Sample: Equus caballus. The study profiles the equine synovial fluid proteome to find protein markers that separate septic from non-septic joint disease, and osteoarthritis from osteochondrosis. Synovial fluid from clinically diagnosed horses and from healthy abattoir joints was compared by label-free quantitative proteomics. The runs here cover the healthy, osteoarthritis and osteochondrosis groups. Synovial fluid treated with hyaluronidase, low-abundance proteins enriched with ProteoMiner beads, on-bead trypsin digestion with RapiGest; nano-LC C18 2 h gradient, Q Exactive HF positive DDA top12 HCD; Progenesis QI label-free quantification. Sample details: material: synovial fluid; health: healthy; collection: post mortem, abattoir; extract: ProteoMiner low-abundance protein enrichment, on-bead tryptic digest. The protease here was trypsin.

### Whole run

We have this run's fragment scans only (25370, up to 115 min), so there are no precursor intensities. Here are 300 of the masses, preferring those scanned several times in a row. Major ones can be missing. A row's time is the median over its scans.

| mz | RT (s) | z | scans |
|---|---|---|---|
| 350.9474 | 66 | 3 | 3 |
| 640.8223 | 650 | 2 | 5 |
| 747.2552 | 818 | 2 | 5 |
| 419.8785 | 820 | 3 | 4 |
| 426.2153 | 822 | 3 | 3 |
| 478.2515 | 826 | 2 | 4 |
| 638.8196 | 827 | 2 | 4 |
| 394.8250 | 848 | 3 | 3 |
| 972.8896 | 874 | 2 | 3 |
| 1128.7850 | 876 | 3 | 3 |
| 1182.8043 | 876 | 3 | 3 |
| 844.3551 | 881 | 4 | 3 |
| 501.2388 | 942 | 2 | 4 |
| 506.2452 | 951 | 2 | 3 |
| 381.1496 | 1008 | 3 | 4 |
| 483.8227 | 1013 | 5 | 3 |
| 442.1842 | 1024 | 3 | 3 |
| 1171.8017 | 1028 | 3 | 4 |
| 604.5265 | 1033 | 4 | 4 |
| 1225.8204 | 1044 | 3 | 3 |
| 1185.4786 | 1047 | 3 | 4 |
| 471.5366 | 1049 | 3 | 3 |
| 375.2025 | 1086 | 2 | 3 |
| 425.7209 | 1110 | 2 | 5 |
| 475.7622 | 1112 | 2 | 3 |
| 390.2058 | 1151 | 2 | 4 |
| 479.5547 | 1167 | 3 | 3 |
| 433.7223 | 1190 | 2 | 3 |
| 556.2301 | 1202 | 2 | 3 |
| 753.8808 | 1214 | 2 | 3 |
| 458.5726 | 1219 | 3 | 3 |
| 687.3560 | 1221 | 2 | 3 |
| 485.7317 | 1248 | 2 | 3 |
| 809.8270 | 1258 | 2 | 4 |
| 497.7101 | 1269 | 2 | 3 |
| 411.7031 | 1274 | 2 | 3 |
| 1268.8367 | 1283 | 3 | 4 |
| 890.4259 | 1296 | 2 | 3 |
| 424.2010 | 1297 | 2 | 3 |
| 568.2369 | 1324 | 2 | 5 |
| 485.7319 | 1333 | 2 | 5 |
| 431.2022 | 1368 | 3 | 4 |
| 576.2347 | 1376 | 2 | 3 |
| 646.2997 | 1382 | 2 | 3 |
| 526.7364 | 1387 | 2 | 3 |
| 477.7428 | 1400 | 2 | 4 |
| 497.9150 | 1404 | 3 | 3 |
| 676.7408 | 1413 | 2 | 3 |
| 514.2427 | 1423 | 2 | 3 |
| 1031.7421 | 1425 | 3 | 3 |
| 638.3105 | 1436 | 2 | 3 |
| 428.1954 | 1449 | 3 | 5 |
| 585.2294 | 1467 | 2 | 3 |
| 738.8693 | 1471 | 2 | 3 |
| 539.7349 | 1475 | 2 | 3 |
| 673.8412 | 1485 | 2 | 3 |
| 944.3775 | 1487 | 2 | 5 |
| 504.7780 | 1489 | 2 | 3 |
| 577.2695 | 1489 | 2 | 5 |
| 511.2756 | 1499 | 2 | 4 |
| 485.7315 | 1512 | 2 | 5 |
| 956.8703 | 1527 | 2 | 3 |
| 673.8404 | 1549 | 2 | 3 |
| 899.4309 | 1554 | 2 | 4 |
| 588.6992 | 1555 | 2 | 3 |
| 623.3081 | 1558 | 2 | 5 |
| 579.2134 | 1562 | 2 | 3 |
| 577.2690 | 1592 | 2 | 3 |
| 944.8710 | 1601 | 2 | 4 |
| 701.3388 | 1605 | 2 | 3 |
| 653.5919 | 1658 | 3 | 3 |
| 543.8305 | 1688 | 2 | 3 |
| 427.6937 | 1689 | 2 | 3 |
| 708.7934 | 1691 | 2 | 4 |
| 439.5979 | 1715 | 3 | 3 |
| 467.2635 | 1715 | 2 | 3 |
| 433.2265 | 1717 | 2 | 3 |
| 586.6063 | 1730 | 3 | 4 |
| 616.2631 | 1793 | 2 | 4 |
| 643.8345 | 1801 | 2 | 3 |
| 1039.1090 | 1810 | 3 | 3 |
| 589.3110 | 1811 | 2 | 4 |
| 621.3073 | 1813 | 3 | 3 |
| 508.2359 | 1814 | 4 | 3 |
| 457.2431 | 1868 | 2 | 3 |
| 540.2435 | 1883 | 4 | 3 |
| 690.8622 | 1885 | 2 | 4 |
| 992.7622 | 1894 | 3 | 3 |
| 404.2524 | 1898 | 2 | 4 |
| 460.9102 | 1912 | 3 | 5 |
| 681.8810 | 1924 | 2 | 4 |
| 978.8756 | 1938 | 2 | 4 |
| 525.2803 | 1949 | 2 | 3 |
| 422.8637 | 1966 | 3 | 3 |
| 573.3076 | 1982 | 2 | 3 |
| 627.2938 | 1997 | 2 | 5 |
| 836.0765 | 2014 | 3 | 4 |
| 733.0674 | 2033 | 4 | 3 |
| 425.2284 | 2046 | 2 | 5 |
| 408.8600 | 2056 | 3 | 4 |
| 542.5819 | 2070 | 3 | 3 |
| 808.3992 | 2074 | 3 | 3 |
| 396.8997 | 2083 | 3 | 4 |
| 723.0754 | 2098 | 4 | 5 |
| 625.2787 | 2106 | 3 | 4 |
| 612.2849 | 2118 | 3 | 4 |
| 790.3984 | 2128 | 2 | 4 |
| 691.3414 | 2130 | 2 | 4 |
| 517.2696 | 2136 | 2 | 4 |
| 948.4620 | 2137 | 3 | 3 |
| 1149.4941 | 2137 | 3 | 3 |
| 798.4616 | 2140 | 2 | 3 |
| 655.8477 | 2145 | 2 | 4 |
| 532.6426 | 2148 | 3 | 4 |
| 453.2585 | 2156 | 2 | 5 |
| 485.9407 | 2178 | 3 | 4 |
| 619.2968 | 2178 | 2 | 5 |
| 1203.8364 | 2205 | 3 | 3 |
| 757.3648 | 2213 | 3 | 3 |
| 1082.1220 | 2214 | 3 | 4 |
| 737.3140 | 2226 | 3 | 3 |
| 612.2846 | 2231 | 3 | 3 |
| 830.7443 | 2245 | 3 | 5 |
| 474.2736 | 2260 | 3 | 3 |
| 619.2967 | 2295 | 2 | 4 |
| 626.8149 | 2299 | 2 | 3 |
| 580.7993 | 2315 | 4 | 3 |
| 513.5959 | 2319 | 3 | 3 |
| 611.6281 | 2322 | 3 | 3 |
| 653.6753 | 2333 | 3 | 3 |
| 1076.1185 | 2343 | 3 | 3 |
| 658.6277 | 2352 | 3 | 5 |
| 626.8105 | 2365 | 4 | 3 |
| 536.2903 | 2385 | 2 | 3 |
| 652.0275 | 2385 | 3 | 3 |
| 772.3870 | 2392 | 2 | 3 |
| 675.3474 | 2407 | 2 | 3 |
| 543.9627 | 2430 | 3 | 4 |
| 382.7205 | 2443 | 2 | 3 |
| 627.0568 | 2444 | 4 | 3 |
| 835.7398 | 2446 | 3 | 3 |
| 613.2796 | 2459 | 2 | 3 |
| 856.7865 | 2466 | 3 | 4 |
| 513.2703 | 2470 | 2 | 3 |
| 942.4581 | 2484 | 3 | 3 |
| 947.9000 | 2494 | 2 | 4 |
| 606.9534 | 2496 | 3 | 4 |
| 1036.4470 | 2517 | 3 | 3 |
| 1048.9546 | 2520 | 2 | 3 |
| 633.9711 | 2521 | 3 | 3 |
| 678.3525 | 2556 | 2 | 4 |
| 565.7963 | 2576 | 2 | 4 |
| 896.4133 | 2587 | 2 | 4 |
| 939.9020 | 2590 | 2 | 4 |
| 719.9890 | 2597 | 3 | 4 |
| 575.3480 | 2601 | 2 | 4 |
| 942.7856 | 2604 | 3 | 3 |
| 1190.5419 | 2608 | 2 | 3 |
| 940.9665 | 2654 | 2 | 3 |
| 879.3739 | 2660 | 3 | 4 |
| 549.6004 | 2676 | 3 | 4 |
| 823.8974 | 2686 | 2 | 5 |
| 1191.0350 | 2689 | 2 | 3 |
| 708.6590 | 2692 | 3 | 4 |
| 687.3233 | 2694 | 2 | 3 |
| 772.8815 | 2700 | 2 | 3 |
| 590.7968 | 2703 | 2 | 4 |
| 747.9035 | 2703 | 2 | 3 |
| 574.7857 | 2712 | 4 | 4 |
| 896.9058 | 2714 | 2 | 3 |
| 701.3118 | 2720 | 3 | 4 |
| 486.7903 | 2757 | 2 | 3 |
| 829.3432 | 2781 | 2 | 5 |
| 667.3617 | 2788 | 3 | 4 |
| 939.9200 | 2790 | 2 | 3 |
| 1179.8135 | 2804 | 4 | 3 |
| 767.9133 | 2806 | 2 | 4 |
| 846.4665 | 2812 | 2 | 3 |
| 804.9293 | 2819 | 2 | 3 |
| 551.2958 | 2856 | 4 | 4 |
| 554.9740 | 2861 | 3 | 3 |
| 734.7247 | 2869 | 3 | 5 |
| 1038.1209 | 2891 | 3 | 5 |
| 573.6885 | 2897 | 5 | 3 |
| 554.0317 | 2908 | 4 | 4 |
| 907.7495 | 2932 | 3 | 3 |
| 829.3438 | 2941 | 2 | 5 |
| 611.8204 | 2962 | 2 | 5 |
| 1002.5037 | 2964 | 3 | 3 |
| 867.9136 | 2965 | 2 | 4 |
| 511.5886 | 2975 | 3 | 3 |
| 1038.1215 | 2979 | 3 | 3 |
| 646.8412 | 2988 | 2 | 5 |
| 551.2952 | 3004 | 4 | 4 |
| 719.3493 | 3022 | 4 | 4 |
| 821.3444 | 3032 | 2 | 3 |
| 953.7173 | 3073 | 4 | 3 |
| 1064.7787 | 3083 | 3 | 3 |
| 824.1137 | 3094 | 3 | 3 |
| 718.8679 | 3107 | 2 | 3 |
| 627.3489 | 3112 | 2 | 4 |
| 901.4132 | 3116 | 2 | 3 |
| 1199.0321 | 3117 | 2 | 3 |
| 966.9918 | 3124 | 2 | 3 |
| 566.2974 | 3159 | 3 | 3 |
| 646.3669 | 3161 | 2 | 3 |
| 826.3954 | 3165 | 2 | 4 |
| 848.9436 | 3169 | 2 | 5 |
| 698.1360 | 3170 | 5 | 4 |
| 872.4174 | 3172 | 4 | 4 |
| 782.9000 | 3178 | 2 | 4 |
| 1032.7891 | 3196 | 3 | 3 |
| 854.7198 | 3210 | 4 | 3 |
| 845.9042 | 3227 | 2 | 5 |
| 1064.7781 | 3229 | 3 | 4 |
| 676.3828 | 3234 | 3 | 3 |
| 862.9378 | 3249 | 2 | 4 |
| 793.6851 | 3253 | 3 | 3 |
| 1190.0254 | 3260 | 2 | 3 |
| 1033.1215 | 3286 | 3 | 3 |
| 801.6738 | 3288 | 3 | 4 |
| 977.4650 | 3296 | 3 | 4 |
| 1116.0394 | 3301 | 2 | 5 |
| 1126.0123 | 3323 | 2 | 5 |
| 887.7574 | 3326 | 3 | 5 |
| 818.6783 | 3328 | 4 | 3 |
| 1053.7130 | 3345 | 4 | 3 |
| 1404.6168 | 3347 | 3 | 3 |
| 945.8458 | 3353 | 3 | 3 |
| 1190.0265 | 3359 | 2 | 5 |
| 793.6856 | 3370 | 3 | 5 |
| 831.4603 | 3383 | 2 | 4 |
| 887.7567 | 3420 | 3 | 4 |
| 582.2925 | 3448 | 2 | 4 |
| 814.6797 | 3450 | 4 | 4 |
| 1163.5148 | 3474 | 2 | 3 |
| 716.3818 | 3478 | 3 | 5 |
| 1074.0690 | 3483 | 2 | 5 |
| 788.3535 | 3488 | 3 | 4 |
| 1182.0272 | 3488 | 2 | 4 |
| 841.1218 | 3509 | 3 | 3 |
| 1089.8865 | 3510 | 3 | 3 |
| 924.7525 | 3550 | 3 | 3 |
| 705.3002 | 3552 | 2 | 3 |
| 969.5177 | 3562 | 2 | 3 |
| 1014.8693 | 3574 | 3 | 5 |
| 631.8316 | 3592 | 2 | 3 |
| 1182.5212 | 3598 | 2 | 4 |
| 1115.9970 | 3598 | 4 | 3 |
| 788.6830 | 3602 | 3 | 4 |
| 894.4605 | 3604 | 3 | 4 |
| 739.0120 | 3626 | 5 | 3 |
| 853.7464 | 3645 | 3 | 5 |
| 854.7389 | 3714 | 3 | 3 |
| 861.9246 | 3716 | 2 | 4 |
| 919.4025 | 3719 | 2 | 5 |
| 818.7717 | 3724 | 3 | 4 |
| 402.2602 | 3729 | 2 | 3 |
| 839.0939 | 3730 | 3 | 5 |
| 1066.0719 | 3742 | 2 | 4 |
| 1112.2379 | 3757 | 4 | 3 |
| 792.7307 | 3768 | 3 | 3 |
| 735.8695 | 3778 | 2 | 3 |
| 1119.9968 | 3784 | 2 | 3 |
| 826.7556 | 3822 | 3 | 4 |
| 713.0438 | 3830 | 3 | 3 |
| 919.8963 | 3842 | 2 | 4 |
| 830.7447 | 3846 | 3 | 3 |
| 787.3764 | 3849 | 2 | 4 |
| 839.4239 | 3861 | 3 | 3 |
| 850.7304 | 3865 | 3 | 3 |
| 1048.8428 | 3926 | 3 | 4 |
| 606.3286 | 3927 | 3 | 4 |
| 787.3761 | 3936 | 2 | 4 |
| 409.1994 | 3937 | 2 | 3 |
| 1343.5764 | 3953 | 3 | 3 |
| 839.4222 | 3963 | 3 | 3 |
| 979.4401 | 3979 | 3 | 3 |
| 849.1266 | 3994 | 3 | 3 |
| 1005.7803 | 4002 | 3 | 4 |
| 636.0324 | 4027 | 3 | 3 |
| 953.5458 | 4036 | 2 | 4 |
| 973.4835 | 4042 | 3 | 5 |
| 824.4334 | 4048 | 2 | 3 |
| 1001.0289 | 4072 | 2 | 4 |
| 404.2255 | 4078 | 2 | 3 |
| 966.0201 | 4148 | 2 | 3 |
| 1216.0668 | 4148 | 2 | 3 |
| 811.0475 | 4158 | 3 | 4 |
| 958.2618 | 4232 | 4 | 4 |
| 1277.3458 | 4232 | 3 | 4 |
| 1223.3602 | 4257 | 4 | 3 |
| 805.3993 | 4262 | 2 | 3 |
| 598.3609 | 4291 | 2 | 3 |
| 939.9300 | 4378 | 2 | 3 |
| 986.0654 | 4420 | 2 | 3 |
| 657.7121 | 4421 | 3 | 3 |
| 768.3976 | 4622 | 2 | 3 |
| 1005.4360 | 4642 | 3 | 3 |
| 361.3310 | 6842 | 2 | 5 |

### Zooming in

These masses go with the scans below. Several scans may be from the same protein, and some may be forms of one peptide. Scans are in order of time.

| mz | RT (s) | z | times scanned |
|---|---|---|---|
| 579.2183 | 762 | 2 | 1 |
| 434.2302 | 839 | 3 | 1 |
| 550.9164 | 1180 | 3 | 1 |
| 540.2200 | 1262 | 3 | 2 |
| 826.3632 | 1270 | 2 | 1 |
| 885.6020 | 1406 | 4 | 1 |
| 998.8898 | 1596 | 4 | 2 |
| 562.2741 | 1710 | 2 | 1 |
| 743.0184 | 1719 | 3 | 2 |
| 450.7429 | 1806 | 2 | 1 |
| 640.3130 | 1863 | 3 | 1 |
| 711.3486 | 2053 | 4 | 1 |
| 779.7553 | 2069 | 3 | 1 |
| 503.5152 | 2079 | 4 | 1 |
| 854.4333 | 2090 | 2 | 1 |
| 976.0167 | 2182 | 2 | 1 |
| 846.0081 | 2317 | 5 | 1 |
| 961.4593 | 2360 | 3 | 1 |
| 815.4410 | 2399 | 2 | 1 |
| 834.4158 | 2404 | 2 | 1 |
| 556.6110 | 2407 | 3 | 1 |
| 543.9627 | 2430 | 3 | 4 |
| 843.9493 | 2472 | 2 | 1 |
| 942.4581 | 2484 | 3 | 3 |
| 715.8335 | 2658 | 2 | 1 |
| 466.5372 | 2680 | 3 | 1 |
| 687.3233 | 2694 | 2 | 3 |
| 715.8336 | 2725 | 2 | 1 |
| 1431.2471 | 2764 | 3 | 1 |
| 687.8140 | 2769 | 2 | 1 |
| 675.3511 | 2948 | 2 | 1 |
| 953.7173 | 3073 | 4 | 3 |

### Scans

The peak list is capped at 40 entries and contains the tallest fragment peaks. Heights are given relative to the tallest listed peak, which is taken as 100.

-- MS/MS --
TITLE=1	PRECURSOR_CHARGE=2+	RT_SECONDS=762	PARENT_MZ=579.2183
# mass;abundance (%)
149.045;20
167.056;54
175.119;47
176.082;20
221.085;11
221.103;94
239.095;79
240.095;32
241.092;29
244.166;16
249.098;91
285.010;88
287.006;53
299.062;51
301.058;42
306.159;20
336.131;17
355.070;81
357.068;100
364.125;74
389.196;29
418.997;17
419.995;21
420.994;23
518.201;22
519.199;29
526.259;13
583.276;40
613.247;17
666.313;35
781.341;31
Identified fragments:
mz,ion
221.103,a2+
249.098,b2+
364.125,b3+
175.119,y1+
583.276,y5-CH4SO+
389.196,y3-CH4SO+
306.159,y2+
336.131,a3+
526.259,y4-CH4SO+
Interpretation: (pyro)-QHDM(ox)GHM(ox)MR
Confidence: 0.85
Other candidates: (pyro)-QHDM(ox)GHMM(ox)R (confidence 0.10)
The fragments leave the site open.

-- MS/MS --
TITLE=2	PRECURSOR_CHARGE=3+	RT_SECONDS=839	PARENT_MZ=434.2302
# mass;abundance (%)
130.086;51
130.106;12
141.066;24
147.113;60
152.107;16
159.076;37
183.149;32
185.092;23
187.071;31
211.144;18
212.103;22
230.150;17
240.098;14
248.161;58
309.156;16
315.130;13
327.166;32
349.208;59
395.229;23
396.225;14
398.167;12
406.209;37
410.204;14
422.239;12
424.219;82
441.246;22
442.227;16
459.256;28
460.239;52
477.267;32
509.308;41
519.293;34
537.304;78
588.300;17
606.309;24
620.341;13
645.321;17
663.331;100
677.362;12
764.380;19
Identified fragments:
mz,ion
663.331,y6+
424.219,b4+
537.304,b5+
147.113,y1+
349.208,y3+
248.161,y2+
460.239,y4-NH3+
130.086,y1-NH3+
509.308,a5+
406.209,b4-H2O+
159.076,int(TG)
519.293,b5-H2O+
477.267,y4+
327.166,b3+
183.149,int(PL-CO)
187.071,int(GE)
459.256,y4-H2O+
141.066,int(TG-H2O)
606.309,y5+
764.380,y7+
211.144,int(PL)
645.321,y6-H2O+
230.150,y2-H2O+
588.300,y5-H2O+
309.156,b3-H2O+
396.225,a4+
620.341,b6-H2O+
315.130,int(GEQ)
677.362,b7-H2O+
Interpretation: ES(-h2o)KPLTGEQTTK
Confidence: 0.50
Other candidates: E(-h2o)SKPLTGEQTTK (confidence 0.40)
The fragments leave the site open.

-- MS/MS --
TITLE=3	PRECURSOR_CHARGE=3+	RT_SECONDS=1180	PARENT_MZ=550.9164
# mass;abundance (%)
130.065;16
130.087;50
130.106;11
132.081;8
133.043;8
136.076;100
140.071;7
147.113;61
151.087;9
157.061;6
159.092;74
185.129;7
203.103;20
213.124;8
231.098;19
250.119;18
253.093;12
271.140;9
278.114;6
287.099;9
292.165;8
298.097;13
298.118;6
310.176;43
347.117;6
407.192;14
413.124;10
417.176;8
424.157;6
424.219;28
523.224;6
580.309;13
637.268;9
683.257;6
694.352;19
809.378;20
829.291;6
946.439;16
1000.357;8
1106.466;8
Identified fragments:
mz,ion
136.076,Y immonium
159.092,W immonium
147.113,y1+
130.087,y1-NH3+
310.176,y2+
424.219,y3+
809.378,y7+
203.103,int(TE-CO)
231.098,int(TE)
694.352,y6+
250.119,int(NY-CO)
946.439,y8+
407.192,y3-NH3+
580.309,y5+
298.097,int(C(cam)H)
253.093,int(HD)
413.124,int(C(cam)HD)
287.099,int(DNG)
271.140,int(NGV)
417.176,int(TEW)
1106.466,y9+
133.043,C(cam) immonium
292.165,y2-H2O+
213.124,b2-NH3+
278.114,int(NY)
424.157,int(HDNG)
347.117,int(WC(cam))
Interpretation: KTEWC(cam)HDNGVNYK
Confidence: 0.99
Other candidates: none in contention

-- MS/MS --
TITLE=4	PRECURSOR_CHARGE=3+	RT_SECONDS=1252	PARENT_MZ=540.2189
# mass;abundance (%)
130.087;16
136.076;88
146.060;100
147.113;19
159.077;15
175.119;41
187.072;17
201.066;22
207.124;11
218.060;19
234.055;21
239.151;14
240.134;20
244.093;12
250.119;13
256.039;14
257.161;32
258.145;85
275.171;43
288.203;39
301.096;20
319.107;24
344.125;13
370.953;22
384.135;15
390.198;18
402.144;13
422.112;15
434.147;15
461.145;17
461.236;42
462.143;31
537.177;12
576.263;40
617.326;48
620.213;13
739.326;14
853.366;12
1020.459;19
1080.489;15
Identified fragments:
mz,ion
136.076,Y immonium
258.145,y2-NH3+
275.171,y2+
461.236,y4+
576.263,y5+
257.161,y2-H2O+
319.107,int(C(cam)GT)
301.096,int(C(cam)GT-H2O)
147.113,y1+
390.198,y3+
130.087,y1-NH3+
739.326,y6+
620.213,b5-H2O+
853.366,y7+
537.177,b4+
Interpretation: W(diox)C(cam)GTTQNYDADQK
Confidence: 0.85
Other candidates: none in contention

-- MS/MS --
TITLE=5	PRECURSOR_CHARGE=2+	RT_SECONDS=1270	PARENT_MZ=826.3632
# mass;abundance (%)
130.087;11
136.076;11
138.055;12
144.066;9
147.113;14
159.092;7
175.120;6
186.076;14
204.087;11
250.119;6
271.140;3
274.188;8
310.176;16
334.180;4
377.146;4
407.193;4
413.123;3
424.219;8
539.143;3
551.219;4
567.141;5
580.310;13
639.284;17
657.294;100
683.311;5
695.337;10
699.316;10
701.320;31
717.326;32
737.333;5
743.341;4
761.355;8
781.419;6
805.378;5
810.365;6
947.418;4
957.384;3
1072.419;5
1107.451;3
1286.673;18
Against scan 3, this peptide measures about 0.98 Da heavier. Shared peaks include scan 3's y1+, y2+, y3+ and y5+. Shifted by that mass: scan 3's y6+ to 695.337, y7+ to 810.365, y8+ to 947.418, y9+ to 1107.451.
Identified fragments:
mz,ion
310.176,y2+
147.113,y1+
580.310,y5+
136.076,Y immonium
130.087,y1-NH3+
695.337,y6+
424.219,y3+
159.092,W immonium
810.365,y7+
1072.419,b8+
947.418,y8+
407.193,y3-NH3+
271.140,int(GVN)
957.384,b7+
1107.451,y9+
413.123,int(C(cam)HD)
Interpretation: KTEWC(cam)HDN(deam)GVNYK
Confidence: 0.99
Other candidates: none in contention

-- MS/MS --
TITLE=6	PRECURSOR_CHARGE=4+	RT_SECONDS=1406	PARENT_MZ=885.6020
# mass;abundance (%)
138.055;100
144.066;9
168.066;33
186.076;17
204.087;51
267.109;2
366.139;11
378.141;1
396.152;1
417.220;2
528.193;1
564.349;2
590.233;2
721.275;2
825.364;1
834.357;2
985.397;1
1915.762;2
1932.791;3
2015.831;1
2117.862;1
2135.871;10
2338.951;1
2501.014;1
Identified fragments:
mz,ion
138.055,HexNAc fragment oxonium
204.087,HexNAc oxonium
168.066,HexNAc-2H2O oxonium
186.076,HexNAc-H2O oxonium
366.139,HexHexNAc oxonium
2135.871,Y1+
144.066,HexNAc fragment oxonium
1932.791,Y0+
267.109,b2+
721.275,b6+
590.233,b5+
834.357,b7+
417.220,y4+
985.397,y8+
378.141,b3-H2O+
2338.951,Y2+
396.152,b3+
825.364,y7+
2501.014,Y3+
528.193,Hex2HexNAc oxonium
Interpretation: HEEGHMLNC(cam)TC(cam)FGQGR plus an N-glycan near 1607 Da; its composition is open
Confidence: 0.90
Other candidates: none in contention

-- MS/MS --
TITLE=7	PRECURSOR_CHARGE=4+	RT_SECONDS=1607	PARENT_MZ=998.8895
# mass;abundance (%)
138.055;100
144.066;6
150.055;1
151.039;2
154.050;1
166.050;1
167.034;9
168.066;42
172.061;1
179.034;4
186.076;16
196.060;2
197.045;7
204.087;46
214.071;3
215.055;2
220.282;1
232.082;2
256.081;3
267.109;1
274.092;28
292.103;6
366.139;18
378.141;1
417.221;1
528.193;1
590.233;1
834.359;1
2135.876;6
Identified fragments: none
Interpretation: not identified

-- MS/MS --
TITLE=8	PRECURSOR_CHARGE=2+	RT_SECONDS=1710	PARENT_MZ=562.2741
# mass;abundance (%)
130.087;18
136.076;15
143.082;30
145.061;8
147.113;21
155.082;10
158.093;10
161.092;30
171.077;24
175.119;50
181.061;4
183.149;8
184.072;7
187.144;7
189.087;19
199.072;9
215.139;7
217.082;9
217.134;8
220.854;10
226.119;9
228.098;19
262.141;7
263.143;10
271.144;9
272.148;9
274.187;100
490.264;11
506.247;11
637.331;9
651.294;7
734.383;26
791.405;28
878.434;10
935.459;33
Identified fragments:
mz,ion
274.187,y2+
175.119,y1+
935.459,y9+
161.092,a2+
791.405,y7+
734.383,y6+
171.077,b2-H2O+
189.087,b2+
228.098,b3-H2O+
490.264,y4+
878.434,y8+
155.082,int(GP)
158.093,y1-NH3+
637.331,y5+
217.082,int(TD)
199.072,int(TD-H2O)
145.061,int(GS)
Interpretation: STGSGPFTDVR
Confidence: 0.99
Other candidates: none in contention

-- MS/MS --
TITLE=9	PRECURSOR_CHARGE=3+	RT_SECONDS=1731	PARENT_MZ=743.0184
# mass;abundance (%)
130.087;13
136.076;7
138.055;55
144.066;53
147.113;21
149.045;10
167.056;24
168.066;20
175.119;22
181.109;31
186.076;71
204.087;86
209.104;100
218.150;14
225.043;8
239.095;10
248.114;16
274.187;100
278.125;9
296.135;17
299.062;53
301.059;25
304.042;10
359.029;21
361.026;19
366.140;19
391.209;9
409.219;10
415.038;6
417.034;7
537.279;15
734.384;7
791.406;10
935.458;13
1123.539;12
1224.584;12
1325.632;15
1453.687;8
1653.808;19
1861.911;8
Identified fragments:
mz,ion
274.187,y2+
209.104,b2+
204.087,HexNAc oxonium
186.076,HexNAc-H2O oxonium
138.055,HexNAc fragment oxonium
144.066,HexNAc fragment oxonium
181.109,a2+
175.119,y1+
168.066,HexNAc-2H2O oxonium
366.140,HexHexNAc oxonium
1653.808,y16+
296.135,b3+
1325.632,y13+
537.279,b5+
935.458,y9+
1123.539,y11+
1224.584,y12+
791.406,y7+
409.219,b4+
278.125,b3-H2O+
391.209,b4-H2O+
1861.911,Y0+
1453.687,y14+
734.384,y6+
Interpretation: HASLQTTSTGSGPFTDVR, carrying O-linked sugar of composition HexNAc1Hex1 (+365.132 Da) at an undetermined site
Confidence: 0.90
Other candidates: none in contention

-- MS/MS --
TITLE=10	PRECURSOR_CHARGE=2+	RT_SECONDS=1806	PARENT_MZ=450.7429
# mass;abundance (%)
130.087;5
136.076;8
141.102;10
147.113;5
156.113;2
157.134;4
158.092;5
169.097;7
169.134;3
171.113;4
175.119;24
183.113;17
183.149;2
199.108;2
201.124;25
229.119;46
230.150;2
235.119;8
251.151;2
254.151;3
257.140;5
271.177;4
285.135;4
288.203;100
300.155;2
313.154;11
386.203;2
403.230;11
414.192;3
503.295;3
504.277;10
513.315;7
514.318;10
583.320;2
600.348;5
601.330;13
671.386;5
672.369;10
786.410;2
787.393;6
Identified fragments:
mz,ion
288.203,y2+
229.119,b2+
201.124,a2+
175.119,y1+
601.330,y5+
403.230,y3+
672.369,y6+
504.277,y4+
141.102,int(AP-CO)
169.097,int(AP)
787.393,y7+
158.092,y1-NH3+
171.113,int(PT-CO)
271.177,y2-NH3+
300.155,b3+
199.108,int(PT)
386.203,y3-NH3+
583.320,y5-H2O+
Interpretation: LDAPTN(deam)LR
Confidence: 0.99
Other candidates: none in contention

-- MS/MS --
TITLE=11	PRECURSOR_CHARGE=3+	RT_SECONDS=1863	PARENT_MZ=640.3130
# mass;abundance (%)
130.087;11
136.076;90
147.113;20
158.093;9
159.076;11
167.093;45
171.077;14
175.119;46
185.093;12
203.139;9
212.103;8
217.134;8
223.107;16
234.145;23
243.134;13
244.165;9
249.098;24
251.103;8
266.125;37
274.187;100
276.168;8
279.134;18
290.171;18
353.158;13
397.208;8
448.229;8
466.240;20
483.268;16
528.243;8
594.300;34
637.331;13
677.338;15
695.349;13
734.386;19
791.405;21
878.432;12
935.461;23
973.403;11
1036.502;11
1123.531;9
Relative to scan 8, the neutral mass is about 795.38 Da heavier. The peaks in common include that scan's y1+, y2+, y5+, y6+, y7+, y8+ and y9+.
Identified fragments:
mz,ion
274.187,y2+
175.119,y1+
167.093,a1+
266.125,b2+
594.300,b5+
935.461,y9+
791.405,y7+
466.240,b4+
734.386,y6+
677.338,b6-H2O+
637.331,y5+
353.158,b3+
695.349,b6+
878.432,y8+
1036.502,y10+
159.076,int(AS)
1123.531,y11+
158.093,y1-NH3+
448.229,b4-H2O+
Interpretation: (cam)-HASLQTTSTGSGPFTDVR
Confidence: 0.65
Other candidates: H(cam)ASLQTTSTGSGPFTDVR (confidence 0.10)
The fragments leave the site open.

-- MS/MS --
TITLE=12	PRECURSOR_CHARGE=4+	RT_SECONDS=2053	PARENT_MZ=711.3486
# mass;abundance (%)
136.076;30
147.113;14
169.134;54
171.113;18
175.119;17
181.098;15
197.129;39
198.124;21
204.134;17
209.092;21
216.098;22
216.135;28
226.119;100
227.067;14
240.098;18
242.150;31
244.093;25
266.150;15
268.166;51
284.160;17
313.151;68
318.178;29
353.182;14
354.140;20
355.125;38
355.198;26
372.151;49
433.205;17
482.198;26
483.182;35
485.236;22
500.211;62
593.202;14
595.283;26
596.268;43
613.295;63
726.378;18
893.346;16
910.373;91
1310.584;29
Identified fragments:
mz,ion
226.119,int(QP)
910.373,y8+
313.151,int(PQS)
613.295,b5+
500.211,b4+
169.134,int(PV-CO)
268.166,int(PVA)
372.151,b3+
596.268,y5+
197.129,int(PV)
355.125,b3-NH3+
483.182,b4-NH3+
242.150,int(QI)
136.076,Y immonium
318.178,y3+
1310.584,y12+
216.135,int(SK)
595.283,b5-H2O+
355.198,int(SPVA)
482.198,b4-H2O+
244.093,b2+
485.236,int(DQQI)
216.098,a2+
198.124,int(QP-CO)
354.140,b3-H2O+
726.378,b6+
171.113,int(VA)
284.160,int(SPV)
204.134,y2+
433.205,y4+
893.346,y8-NH3+
266.150,int(SPV-H2O)
147.113,y1+
227.067,b2-NH3+
593.202,int(PGC(cam)YD)
Interpretation: QDQQIIQPQSPVAVGQSKPGC(cam)YDNGK
Confidence: 0.90
Other candidates: none in contention

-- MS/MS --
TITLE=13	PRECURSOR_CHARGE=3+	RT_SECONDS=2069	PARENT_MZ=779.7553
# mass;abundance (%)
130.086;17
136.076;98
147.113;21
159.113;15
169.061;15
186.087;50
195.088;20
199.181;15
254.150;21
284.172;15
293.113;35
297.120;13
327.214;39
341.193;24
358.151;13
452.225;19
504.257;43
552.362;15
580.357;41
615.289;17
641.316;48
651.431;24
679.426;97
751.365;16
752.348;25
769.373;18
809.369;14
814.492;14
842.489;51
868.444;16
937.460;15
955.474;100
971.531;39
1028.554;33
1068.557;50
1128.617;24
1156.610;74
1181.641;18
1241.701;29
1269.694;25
Identified fragments:
mz,ion
955.474,y8+
136.076,Y immonium
679.426,b7+
1156.610,b11+
842.489,b8+
186.087,int(GQ)
1068.557,y9+
641.316,y5+
504.257,y4+
580.357,b6+
971.531,b9+
327.214,b3+
293.113,int(YE)
1028.554,b10+
1241.701,a12+
752.348,y6-NH3+
1269.694,b12+
1128.617,a11+
651.431,a7+
341.193,y3+
254.150,int(PGV)
147.113,y1+
195.088,int(GH)
452.225,int(SVQH)
769.373,y6+
1181.641,y10+
130.086,y1-NH3+
868.444,y7+
284.172,y2+
937.460,y8-H2O+
552.362,a6+
814.492,a8+
358.151,int(HYG)
Interpretation: GLRPGVVYEGQLISVQHYGHK
Confidence: 0.99
Other candidates: none in contention

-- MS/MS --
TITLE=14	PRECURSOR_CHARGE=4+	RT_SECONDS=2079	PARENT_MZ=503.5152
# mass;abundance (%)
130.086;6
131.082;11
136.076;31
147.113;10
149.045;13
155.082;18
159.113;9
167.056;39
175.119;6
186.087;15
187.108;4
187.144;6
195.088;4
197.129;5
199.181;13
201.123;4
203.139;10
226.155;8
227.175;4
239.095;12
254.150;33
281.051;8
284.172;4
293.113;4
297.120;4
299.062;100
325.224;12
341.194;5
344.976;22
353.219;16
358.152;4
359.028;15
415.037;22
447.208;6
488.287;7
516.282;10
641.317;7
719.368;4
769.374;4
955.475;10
Relative to scan 13, this peptide measures about 326.21 Da lighter. The peaks in common include scan 13's y1+, y2+, y3+, y5+, y6+ and y8+. Shifted by that mass: that scan's b6+ to 254.150 (b3+ here), b7+ to 353.219 (b4+ here), b8+ to 516.282 (b5+ here).
Identified fragments:
mz,ion
254.150,b3+
136.076,Y immonium
155.082,b2+
353.219,b4+
325.224,a4+
516.282,b5+
955.475,y8+
147.113,y1+
226.155,a3+
488.287,a5+
641.317,y5+
130.086,y1-NH3+
341.194,y3+
358.152,int(HYG)
284.172,y2+
769.374,y6+
Interpretation: PGVVYEGQLISVQHYGHK
Confidence: 0.99
Other candidates: none in contention

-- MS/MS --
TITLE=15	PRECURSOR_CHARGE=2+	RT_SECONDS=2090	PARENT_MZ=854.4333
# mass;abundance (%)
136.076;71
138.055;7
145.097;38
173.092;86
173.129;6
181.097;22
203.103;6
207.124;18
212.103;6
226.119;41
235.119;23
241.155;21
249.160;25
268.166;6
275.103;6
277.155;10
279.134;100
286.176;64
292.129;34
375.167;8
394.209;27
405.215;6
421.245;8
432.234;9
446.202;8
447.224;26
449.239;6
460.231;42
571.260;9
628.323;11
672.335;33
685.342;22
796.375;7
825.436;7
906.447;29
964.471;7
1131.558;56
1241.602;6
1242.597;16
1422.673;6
Identified fragments:
mz,ion
279.134,y2+
173.092,b2+
136.076,Y immonium
286.176,b3+
1131.558,y10+
460.231,int(PQPH)
226.119,int(QP)
145.097,a2+
292.129,int(YQ)
672.335,y6+
906.447,y8+
394.209,int(PQPA)
447.224,y4+
249.160,int(IY-CO)
235.119,int(PH)
685.342,int(PQPHPQ)
207.124,int(PH-CO)
1242.597,y11-NH3+
628.323,int(PHPQPA)
277.155,int(IY)
421.245,a4+
1422.673,y12+
449.239,b4+
268.166,b3-H2O+
405.215,int(IYQ)
Interpretation: TAIYQPQPHPQPAPY
Confidence: 0.99
Other candidates: none in contention

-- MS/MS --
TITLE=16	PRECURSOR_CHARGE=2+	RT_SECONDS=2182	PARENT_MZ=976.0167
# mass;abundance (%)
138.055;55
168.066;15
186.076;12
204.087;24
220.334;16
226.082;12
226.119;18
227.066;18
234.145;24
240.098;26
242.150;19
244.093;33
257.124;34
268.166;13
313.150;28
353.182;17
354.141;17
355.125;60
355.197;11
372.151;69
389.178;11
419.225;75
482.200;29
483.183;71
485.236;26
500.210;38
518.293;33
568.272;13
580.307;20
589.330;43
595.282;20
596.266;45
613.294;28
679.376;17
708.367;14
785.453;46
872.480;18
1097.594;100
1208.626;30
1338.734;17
Compared with scan 12, this peptide measures about 891.35 Da lighter. Recurring here: scan 12's b2+, b3+, b4+ and b5+.
Identified fragments:
mz,ion
1097.594,y11+
419.225,y4+
483.183,b4-NH3+
372.151,b3+
355.125,b3-NH3+
785.453,y8+
596.266,b5-NH3+
589.330,y6+
500.210,b4+
257.124,int(QQ)
518.293,y5+
244.093,b2+
1208.626,y12-NH3+
482.200,b4-H2O+
613.294,b5+
313.150,int(PQS)
485.236,int(DQQI)
234.145,y2+
595.282,b5-H2O+
580.307,int(PQSPVA)
242.150,int(QI)
227.066,b2-NH3+
226.119,int(QP)
872.480,y9+
1338.734,y13+
354.141,b3-H2O+
708.367,b6-H2O+
268.166,int(PVA)
226.082,b2-H2O+
355.197,int(SPVA)
Interpretation: QDQQIIQPQSPVAVGQSK
Confidence: 0.99
Other candidates: none in contention

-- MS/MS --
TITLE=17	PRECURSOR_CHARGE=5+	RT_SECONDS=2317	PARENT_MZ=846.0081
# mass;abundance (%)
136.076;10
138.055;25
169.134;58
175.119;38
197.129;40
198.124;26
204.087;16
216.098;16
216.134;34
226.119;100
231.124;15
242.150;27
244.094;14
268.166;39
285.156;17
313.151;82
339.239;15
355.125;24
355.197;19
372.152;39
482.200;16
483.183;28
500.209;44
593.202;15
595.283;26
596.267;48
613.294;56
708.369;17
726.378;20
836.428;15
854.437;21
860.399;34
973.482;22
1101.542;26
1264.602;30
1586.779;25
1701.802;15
Compared with scan 12, the neutral mass is about 1383.64 Da heavier. Recurring here: scan 12's b2+, b3+, b4+, b5+ and b6+. Moved by the same mass: that scan's y3+ to 1701.802 (y13+ here).
Identified fragments:
mz,ion
226.119,int(QP)
313.151,int(PQS)
169.134,int(PV-CO)
613.294,b5+
596.267,b5-NH3+
500.209,b4+
197.129,int(PV)
268.166,int(PVA)
372.152,b3+
175.119,y1+
860.399,y6+
216.134,int(SK)
1264.602,y9+
483.183,b4-NH3+
242.150,int(QI)
595.283,b5-H2O+
198.124,int(QP-CO)
1101.542,y8+
1586.779,y12+
355.125,b3-NH3+
973.482,y7+
854.437,b7+
726.378,b6+
355.197,int(SPVA)
708.369,b6-H2O+
285.156,int(VGQ)
482.200,b4-H2O+
216.098,a2+
593.202,int(PGC(cam)YD)
1701.802,y13+
836.428,b7-H2O+
244.094,b2+
136.076,Y immonium
Interpretation: QDQQIIQPQSPVAVGQSKPGC(cam)YDN(deam)GKHYQINQQWER
Confidence: 0.90
Other candidates: none in contention

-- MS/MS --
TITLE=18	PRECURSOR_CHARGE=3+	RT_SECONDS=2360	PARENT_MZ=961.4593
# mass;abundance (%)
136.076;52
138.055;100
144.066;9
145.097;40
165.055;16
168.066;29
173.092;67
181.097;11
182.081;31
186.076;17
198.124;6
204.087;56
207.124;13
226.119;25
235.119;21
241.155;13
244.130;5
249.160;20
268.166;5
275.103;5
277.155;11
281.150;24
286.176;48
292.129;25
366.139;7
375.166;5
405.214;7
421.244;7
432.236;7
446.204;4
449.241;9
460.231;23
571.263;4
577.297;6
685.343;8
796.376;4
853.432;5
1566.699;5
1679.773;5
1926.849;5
Compared with scan 15, this peptide measures about 1174.50 Da heavier. Shared peaks include scan 15's b2+, b3+ and b4+.
Identified fragments:
mz,ion
173.092,b2+
136.076,Y immonium
286.176,b3+
145.097,a2+
182.081,y1+
226.119,int(SGV-H2O)
281.150,y2+
460.231,int(PQPH)
449.241,b4+
685.343,int(PQPHPQ)
421.244,a4+
405.214,int(IYQ)
577.297,b5+
244.130,int(SGV)
268.166,b3-H2O+
Interpretation: TAIYQPQPHPQPAPYGHC(cam)VTDSGVVY
Confidence: 0.60
Other candidates: none in contention

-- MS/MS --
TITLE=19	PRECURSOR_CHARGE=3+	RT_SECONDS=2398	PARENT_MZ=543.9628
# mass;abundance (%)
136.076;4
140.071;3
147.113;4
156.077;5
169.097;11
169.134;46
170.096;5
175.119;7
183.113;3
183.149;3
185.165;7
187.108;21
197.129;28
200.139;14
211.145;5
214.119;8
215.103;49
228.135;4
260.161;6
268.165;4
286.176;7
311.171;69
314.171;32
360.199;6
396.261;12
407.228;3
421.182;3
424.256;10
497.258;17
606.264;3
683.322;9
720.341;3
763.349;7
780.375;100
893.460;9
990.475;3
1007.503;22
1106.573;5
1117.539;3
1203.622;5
Identified fragments:
mz,ion
780.375,y7+
311.171,int(PVN)
215.103,b2+
169.134,int(PV-CO)
314.171,b3+
197.129,int(PV)
1007.503,y9+
187.108,a2+
497.258,y4+
200.139,int(NL-CO)
424.256,int(LPVN)
893.460,y8+
683.322,y6+
214.119,int(VN)
286.176,a3+
175.119,y1+
763.349,y7-NH3+
360.199,y3+
1106.573,y10+
1203.622,y11+
211.145,int(LP)
268.165,int(LPG)
228.135,int(NL)
183.149,int(LP-CO)
606.264,int(PGEHGQ)
990.475,y9-NH3+
421.182,int(PGEH)
Interpretation: VDVLPVNLPGEHGQR
Confidence: 0.99
Other candidates: none in contention

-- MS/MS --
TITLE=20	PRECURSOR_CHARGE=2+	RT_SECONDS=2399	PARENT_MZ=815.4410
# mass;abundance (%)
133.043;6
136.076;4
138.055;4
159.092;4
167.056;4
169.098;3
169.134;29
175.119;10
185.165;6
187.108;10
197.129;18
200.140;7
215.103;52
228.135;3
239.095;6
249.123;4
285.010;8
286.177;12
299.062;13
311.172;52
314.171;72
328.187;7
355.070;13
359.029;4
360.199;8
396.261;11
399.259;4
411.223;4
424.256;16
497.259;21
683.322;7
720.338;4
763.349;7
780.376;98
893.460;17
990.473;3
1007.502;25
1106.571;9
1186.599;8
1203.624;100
Same neutral mass as scan 19, in a different charge state and at about the same time. The peaks in common include scan 19's y3+, y4+, y6+, y7+, y8+, y9+, y10+ and y11+.
Identified fragments:
mz,ion
1203.624,y11+
780.376,y7+
314.171,b3+
215.103,b2+
311.172,int(PVN)
169.134,int(PV-CO)
1007.502,y9+
497.259,y4+
197.129,int(PV)
893.460,y8+
424.256,int(LPVN)
286.177,a3+
175.119,y1+
187.108,a2+
1106.571,y10+
1186.599,y11-NH3+
360.199,y3+
763.349,y7-NH3+
328.187,int(DVL)
200.140,int(NL-CO)
683.322,y6+
990.473,y9-NH3+
228.135,int(NL)
Interpretation: VDVLPVNLPGEHGQR
Confidence: 0.99
Other candidates: none in contention

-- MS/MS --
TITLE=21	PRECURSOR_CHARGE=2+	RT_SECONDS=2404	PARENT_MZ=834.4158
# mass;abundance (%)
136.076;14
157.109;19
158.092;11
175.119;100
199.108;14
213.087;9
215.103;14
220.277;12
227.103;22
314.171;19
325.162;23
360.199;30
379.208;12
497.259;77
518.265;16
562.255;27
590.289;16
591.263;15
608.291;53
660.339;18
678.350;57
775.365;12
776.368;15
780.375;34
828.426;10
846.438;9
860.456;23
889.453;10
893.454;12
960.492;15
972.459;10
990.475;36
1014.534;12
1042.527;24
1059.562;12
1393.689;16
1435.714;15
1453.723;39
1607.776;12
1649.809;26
Identified fragments: none
Interpretation: unknown

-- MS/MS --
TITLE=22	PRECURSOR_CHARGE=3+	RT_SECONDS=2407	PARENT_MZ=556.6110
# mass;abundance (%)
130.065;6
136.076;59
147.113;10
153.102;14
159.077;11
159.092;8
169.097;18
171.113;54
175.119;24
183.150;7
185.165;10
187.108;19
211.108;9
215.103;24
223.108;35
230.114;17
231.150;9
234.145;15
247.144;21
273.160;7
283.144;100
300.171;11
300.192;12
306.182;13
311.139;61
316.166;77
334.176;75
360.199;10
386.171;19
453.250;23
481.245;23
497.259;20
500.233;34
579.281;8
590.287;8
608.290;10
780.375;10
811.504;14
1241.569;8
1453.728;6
Identified fragments:
mz,ion
175.119,y1+
215.103,b2+
497.259,y4+
187.108,a2+
360.199,y3+
1241.569,y11+
1453.728,y13+
Interpretation: VDVLPVNLPGEHGQR plus a calcium ion in place of two protons (+37.947 Da), site not determined
Confidence: 0.40
Other candidates: none in contention

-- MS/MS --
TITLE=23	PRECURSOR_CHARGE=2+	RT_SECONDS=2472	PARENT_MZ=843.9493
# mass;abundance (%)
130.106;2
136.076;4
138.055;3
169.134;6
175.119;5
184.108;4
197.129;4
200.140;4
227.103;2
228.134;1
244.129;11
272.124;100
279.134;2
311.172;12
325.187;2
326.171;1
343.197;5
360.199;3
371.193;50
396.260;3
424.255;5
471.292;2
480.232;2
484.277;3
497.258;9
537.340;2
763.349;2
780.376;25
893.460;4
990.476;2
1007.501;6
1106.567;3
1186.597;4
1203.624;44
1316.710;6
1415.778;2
Against scan 20, the neutral mass is about 57.02 Da heavier. The peaks in common include that scan's y1+, y3+, y4+, y7+, y8+, y9+, y10+ and y11+. Shifted by that mass: scan 20's b2+ to 272.124, b3+ to 371.193.
Identified fragments:
mz,ion
272.124,b2+
371.193,b3+
1203.624,y11+
780.376,y7+
311.172,int(PVN)
244.129,a2+
497.258,y4+
169.134,int(PV-CO)
1007.501,y9+
1316.710,y12+
343.197,a3+
175.119,y1+
424.255,int(LPVN)
200.140,int(NL-CO)
893.460,y8+
197.129,int(PV)
1186.597,y11-NH3+
360.199,y3+
1106.567,y10+
484.277,b4+
325.187,int(NLP)
1415.778,y13+
763.349,y7-NH3+
480.232,y4-NH3+
990.476,y9-NH3+
228.134,int(NL)
Interpretation: (cam)-VDVLPVNLPGEHGQR
Confidence: 0.70
Other candidates: none in contention

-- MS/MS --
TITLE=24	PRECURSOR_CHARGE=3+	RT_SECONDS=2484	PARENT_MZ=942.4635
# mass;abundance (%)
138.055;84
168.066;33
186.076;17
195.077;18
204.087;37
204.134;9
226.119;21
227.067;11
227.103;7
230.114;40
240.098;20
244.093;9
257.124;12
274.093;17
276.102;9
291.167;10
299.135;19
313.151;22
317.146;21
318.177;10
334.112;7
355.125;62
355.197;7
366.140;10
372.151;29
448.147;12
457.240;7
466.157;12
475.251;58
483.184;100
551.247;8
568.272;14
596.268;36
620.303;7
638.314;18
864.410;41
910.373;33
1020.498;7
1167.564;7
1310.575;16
Relative to scan 12, the neutral mass is about 17.00 Da lighter. Recurring here: scan 12's y2+, y3+, y8+ and y12+.
Identified fragments:
mz,ion
483.184,b4+
355.125,b3+
596.268,b5+
910.373,y8+
372.151,int(DQQ)
313.151,int(PQS)
1310.575,y12+
568.272,a5+
466.157,b4-NH3+
227.067,b2+
318.177,y3+
204.134,y2+
355.197,int(SPVA)
Interpretation: (pyro)-QDQQIIQPQSPVAVGQSKPGC(cam)YDNGK
Confidence: 0.90
Other candidates: none in contention

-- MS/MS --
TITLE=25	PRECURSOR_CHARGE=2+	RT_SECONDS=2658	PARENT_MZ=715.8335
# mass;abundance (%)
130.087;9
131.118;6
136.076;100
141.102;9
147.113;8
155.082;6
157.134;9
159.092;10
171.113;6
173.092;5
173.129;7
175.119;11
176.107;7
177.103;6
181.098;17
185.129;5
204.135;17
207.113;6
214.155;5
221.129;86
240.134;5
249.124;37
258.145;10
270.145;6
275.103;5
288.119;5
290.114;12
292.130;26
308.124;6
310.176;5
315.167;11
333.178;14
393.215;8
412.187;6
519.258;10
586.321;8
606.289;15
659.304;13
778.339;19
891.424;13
Identified fragments:
mz,ion
136.076,Y immonium
221.129,a2+
249.124,b2+
292.130,int(YQ)
778.339,y6+
606.289,y4+
333.178,y2+
891.424,y7+
315.167,y2-H2O+
519.258,y3+
159.092,W immonium
130.087,y1-NH3+
147.113,y1+
171.113,int(IG)
412.187,b3+
Interpretation: TFYQIGDSWE(cam)K
Confidence: 0.70
Other candidates: TFYQIGDSWEK(cam) (confidence 0.05)
The fragments leave the site open.

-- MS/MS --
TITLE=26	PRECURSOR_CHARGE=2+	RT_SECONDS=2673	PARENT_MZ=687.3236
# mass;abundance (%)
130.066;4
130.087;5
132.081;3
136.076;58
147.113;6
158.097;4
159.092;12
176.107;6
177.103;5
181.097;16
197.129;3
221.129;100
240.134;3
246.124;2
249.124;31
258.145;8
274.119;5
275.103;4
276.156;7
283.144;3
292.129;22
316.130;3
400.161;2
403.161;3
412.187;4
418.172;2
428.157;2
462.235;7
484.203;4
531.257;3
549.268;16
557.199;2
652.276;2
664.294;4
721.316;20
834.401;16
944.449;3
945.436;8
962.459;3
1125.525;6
Identified fragments:
mz,ion
221.129,a2+
136.076,Y immonium
249.124,b2+
292.129,int(YQ)
721.316,y6+
549.268,y4+
834.401,y7+
159.092,W immonium
258.145,y2-H2O+
945.436,y8-NH3+
276.156,y2+
462.235,y3+
147.113,y1+
1125.525,y9+
130.087,y1-NH3+
274.119,int(SW)
412.187,b3+
664.294,y5+
316.130,int(WE)
531.257,y4-H2O+
944.449,y8-H2O+
403.161,int(SWE)
962.459,y8+
246.124,int(SW-CO)
Interpretation: TFYQIGDSWEK
Confidence: 0.99
Other candidates: none in contention

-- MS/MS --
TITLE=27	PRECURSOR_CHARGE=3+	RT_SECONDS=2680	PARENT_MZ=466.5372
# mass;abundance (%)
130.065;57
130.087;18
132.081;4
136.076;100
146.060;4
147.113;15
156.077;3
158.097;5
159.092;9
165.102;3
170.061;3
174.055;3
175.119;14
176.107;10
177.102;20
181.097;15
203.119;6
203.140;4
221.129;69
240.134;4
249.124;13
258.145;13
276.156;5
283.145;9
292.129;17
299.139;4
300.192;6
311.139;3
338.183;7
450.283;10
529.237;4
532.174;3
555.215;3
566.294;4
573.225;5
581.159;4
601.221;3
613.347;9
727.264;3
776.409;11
Identified fragments:
mz,ion
136.076,Y immonium
221.129,a2+
130.087,y1-NH3+
292.129,int(YQ)
147.113,y1+
249.124,b2+
283.145,int(FY-CO)
159.092,W immonium
573.225,y4+
727.264,y6-H2O+
311.139,int(FY)
555.215,y4-H2O+
Interpretation: TFYQIGDSWEK with an aluminium ion in place of three protons (+23.958 Da); the site is not settled
Confidence: 0.25
Other candidates: none in contention

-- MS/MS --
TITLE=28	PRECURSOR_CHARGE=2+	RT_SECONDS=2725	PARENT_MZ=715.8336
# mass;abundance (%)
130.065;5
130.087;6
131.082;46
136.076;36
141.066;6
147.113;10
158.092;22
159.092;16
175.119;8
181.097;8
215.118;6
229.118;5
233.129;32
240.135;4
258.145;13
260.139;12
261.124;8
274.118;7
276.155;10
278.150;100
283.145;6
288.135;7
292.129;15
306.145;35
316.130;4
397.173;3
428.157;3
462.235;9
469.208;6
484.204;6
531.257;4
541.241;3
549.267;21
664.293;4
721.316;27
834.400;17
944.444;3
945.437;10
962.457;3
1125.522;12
Compared with scan 26, this peptide measures about 57.02 Da heavier. Shared peaks include that scan's y2+, y3+, y4+, y5+, y6+, y7+, y8+ and y9+. Shifted by that mass: scan 26's b2+ to 306.145, b3+ to 469.208.
Identified fragments:
mz,ion
278.150,a2+
131.082,a1+
136.076,Y immonium
306.145,b2+
721.316,y6+
549.267,y4+
834.400,y7+
159.092,W immonium
292.129,int(YQ)
258.145,y2-H2O+
1125.522,y9+
276.155,y2+
147.113,y1+
945.437,y8-NH3+
462.235,y3+
274.118,int(SW)
288.135,b2-H2O+
469.208,b3+
130.087,y1-NH3+
316.130,int(WE)
664.293,y5+
531.257,y4-H2O+
944.444,y8-H2O+
962.457,y8+
Interpretation: (cam)-TFYQIGDSWEK
Confidence: 0.70
Other candidates: none in contention

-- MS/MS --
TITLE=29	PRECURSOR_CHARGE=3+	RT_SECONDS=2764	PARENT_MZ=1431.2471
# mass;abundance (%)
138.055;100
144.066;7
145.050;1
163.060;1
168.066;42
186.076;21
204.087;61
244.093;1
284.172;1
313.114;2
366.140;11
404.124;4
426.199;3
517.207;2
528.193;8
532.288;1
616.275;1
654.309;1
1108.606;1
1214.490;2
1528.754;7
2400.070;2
Identified fragments: none
Interpretation: unassigned

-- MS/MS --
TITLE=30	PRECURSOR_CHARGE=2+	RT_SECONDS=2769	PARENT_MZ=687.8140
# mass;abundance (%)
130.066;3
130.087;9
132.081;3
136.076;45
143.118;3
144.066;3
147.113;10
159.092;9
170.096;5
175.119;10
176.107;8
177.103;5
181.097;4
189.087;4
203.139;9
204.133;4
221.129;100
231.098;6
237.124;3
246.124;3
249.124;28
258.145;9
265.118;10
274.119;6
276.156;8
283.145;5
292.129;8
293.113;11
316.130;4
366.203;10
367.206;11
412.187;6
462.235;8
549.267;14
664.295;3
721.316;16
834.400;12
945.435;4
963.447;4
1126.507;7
Compared with scan 26, this peptide measures about 0.98 Da heavier. Shared peaks include that scan's b3+, y1+, y2+, y3+, y4+, y5+, y6+ and y7+. Shifted by that mass: that scan's y8+ to 963.447, y9+ to 1126.507.
Identified fragments:
mz,ion
221.129,a2+
136.076,Y immonium
249.124,b2+
721.316,y6+
549.267,y4+
834.400,y7+
293.113,int(YQ(deam))
265.118,int(YQ(deam)-CO)
147.113,y1+
258.145,y2-H2O+
159.092,W immonium
130.087,y1-NH3+
276.156,y2+
462.235,y3+
1126.507,y9+
412.187,b3+
274.119,int(SW)
945.435,y8-H2O+
963.447,y8+
316.130,int(WE)
664.295,y5+
246.124,int(SW-CO)
Interpretation: TFYQ(deam)IGDSWEK
Confidence: 0.99
Other candidates: none in contention

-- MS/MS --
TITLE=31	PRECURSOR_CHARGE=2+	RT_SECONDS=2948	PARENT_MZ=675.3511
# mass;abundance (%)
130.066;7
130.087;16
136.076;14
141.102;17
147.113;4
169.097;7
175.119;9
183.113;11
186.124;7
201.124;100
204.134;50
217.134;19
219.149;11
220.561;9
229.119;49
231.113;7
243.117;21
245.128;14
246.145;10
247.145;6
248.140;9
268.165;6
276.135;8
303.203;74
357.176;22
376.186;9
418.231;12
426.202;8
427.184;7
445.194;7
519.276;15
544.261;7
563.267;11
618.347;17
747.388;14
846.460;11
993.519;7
Identified fragments:
mz,ion
201.124,a2+
303.203,y2+
204.134,y1+
229.119,b2+
357.176,b3+
618.347,y5+
519.276,y4+
747.388,y6+
418.231,y3+
846.460,y7+
219.149,int(FV-CO)
376.186,int(FVE)
248.140,int(QF-CO)
276.135,int(QF)
186.124,y1-H2O+
993.519,y8+
445.194,int(EVTD)
247.145,int(FV)
Interpretation: DLQFVEVTDVK(cam)
Confidence: 0.65
Other candidates: none in contention

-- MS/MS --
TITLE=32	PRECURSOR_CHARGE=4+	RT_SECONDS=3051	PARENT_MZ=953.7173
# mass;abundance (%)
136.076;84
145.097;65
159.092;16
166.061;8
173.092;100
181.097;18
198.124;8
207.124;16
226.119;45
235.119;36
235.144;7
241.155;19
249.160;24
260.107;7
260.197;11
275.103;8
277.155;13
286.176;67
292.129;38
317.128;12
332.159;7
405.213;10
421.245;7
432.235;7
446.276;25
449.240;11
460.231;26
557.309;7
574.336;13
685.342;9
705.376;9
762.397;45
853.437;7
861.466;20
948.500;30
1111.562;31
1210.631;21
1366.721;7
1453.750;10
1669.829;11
Relative to scan 15, the neutral mass is about 2103.99 Da heavier. Shared peaks include scan 15's b2+, b3+ and b4+.
Identified fragments:
mz,ion
173.092,b2+
136.076,Y immonium
286.176,b3+
145.097,a2+
762.397,y6+
226.119,int(QP)
292.129,int(YQ)
235.119,int(PH)
1111.562,y9+
948.500,y8+
460.231,int(PQPH)
446.276,y3+
249.160,int(IY-CO)
1210.631,y10+
861.466,y7+
207.124,int(PH-CO)
159.092,W immonium
574.336,y4+
277.155,int(IY)
317.128,int(GMQ)
449.240,b4+
260.197,y2+
1669.829,y15+
1453.750,y13+
405.213,int(IYQ)
685.342,int(PQPHPQ)
705.376,y5+
198.124,int(QP-CO)
421.245,a4+
557.309,y4-NH3+
1366.721,y12+
332.159,int(APY)
260.107,int(C(cam)V)
Interpretation: TAIYQPQPHPQPAPYGHC(cam)VTDSGVVYSVGMQWLK
Confidence: 0.90
Other candidates: none in contention

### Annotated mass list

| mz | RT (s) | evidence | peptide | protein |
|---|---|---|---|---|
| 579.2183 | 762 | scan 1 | (pyro)-QHDM(ox)GHM(ox)MR (site uncertain) | FN1 |
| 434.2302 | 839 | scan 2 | ES(-h2o)KPLTGEQTTK (site uncertain) | FN1 |
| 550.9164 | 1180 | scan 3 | KTEWC(cam)HDNGVNYK | a variant or close relative of FN1 |
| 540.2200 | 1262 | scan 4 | W(diox)C(cam)GTTQNYDADQK | FN1 |
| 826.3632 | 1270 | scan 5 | KTEWC(cam)HDN(deam)GVNYK | a variant or close relative of FN1 |
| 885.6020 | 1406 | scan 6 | HEEGHMLNC(cam)TC(cam)FGQGR carrying about 1607 Da of N-glycan of unsettled composition | FN1 |
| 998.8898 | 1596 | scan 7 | not assigned | - |
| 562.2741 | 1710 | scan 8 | STGSGPFTDVR | FN1 |
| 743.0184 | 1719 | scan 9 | HASLQTTSTGSGPFTDVR, carrying O-linked sugar of composition HexNAc1Hex1 (+365.132 Da) at an undetermined site | FN1 |
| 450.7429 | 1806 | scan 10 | LDAPTN(deam)LR | FN1 |
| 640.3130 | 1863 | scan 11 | (cam)-HASLQTTSTGSGPFTDVR (uncertain) | FN1, if the peptide is right |
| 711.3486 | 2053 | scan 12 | QDQQIIQPQSPVAVGQSKPGC(cam)YDNGK | FN1 |
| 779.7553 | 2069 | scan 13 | GLRPGVVYEGQLISVQHYGHK | FN1 |
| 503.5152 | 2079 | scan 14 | PGVVYEGQLISVQHYGHK | FN1 |
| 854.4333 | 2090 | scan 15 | TAIYQPQPHPQPAPY | FN1 |
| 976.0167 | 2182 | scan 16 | QDQQIIQPQSPVAVGQSK | FN1 |
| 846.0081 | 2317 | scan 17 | QDQQIIQPQSPVAVGQSKPGC(cam)YDN(deam)GKHYQINQQWER | FN1 |
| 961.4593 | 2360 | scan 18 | TAIYQPQPHPQPAPYGHC(cam)VTDSGVVY (uncertain) | FN1, if the peptide is right |
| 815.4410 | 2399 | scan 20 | VDVLPVNLPGEHGQR | FN1 |
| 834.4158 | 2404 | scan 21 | not assigned | - |
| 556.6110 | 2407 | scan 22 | VDVLPVNLPGEHGQR plus a calcium ion in place of two protons (+37.947 Da), site not determined (only a guess) | FN1, if the peptide is right |
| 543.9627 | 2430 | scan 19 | VDVLPVNLPGEHGQR | FN1 |
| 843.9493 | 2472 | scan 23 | (cam)-VDVLPVNLPGEHGQR (uncertain) | FN1, if the peptide is right |
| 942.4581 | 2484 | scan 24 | (pyro)-QDQQIIQPQSPVAVGQSKPGC(cam)YDNGK | FN1 |
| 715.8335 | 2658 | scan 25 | TFYQIGDSWE(cam)K (uncertain) | FN1, if the peptide is right |
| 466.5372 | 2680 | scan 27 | TFYQIGDSWEK and an aluminium ion in place of three protons (+23.958 Da), position not fixed by the fragments (only a guess) | FN1, if the peptide is right |
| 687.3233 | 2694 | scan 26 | TFYQIGDSWEK | FN1 |
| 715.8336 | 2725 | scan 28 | (cam)-TFYQIGDSWEK (uncertain) | FN1, if the peptide is right |
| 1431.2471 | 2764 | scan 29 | not assigned | - |
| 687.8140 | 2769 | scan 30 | TFYQ(deam)IGDSWEK | FN1 |
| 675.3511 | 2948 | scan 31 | DLQFVEVTDVK(cam) (uncertain) | FN1, if the peptide is right |
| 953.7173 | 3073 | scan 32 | TAIYQPQPHPQPAPYGHC(cam)VTDSGVVYSVGMQWLK | FN1 |

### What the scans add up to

- Scans 1, 2, 3, 4, 5, 6, 8, 9, 10, 12, 13, 14, 15, 16, 17, 19, 20, 24, 26, 30 and 32: 17 peptides of Fibronectin (FN1, Q28377) or of its close relatives. Scans 11, 18, 22, 23, 25, 27, 28 and 31 may belong here too.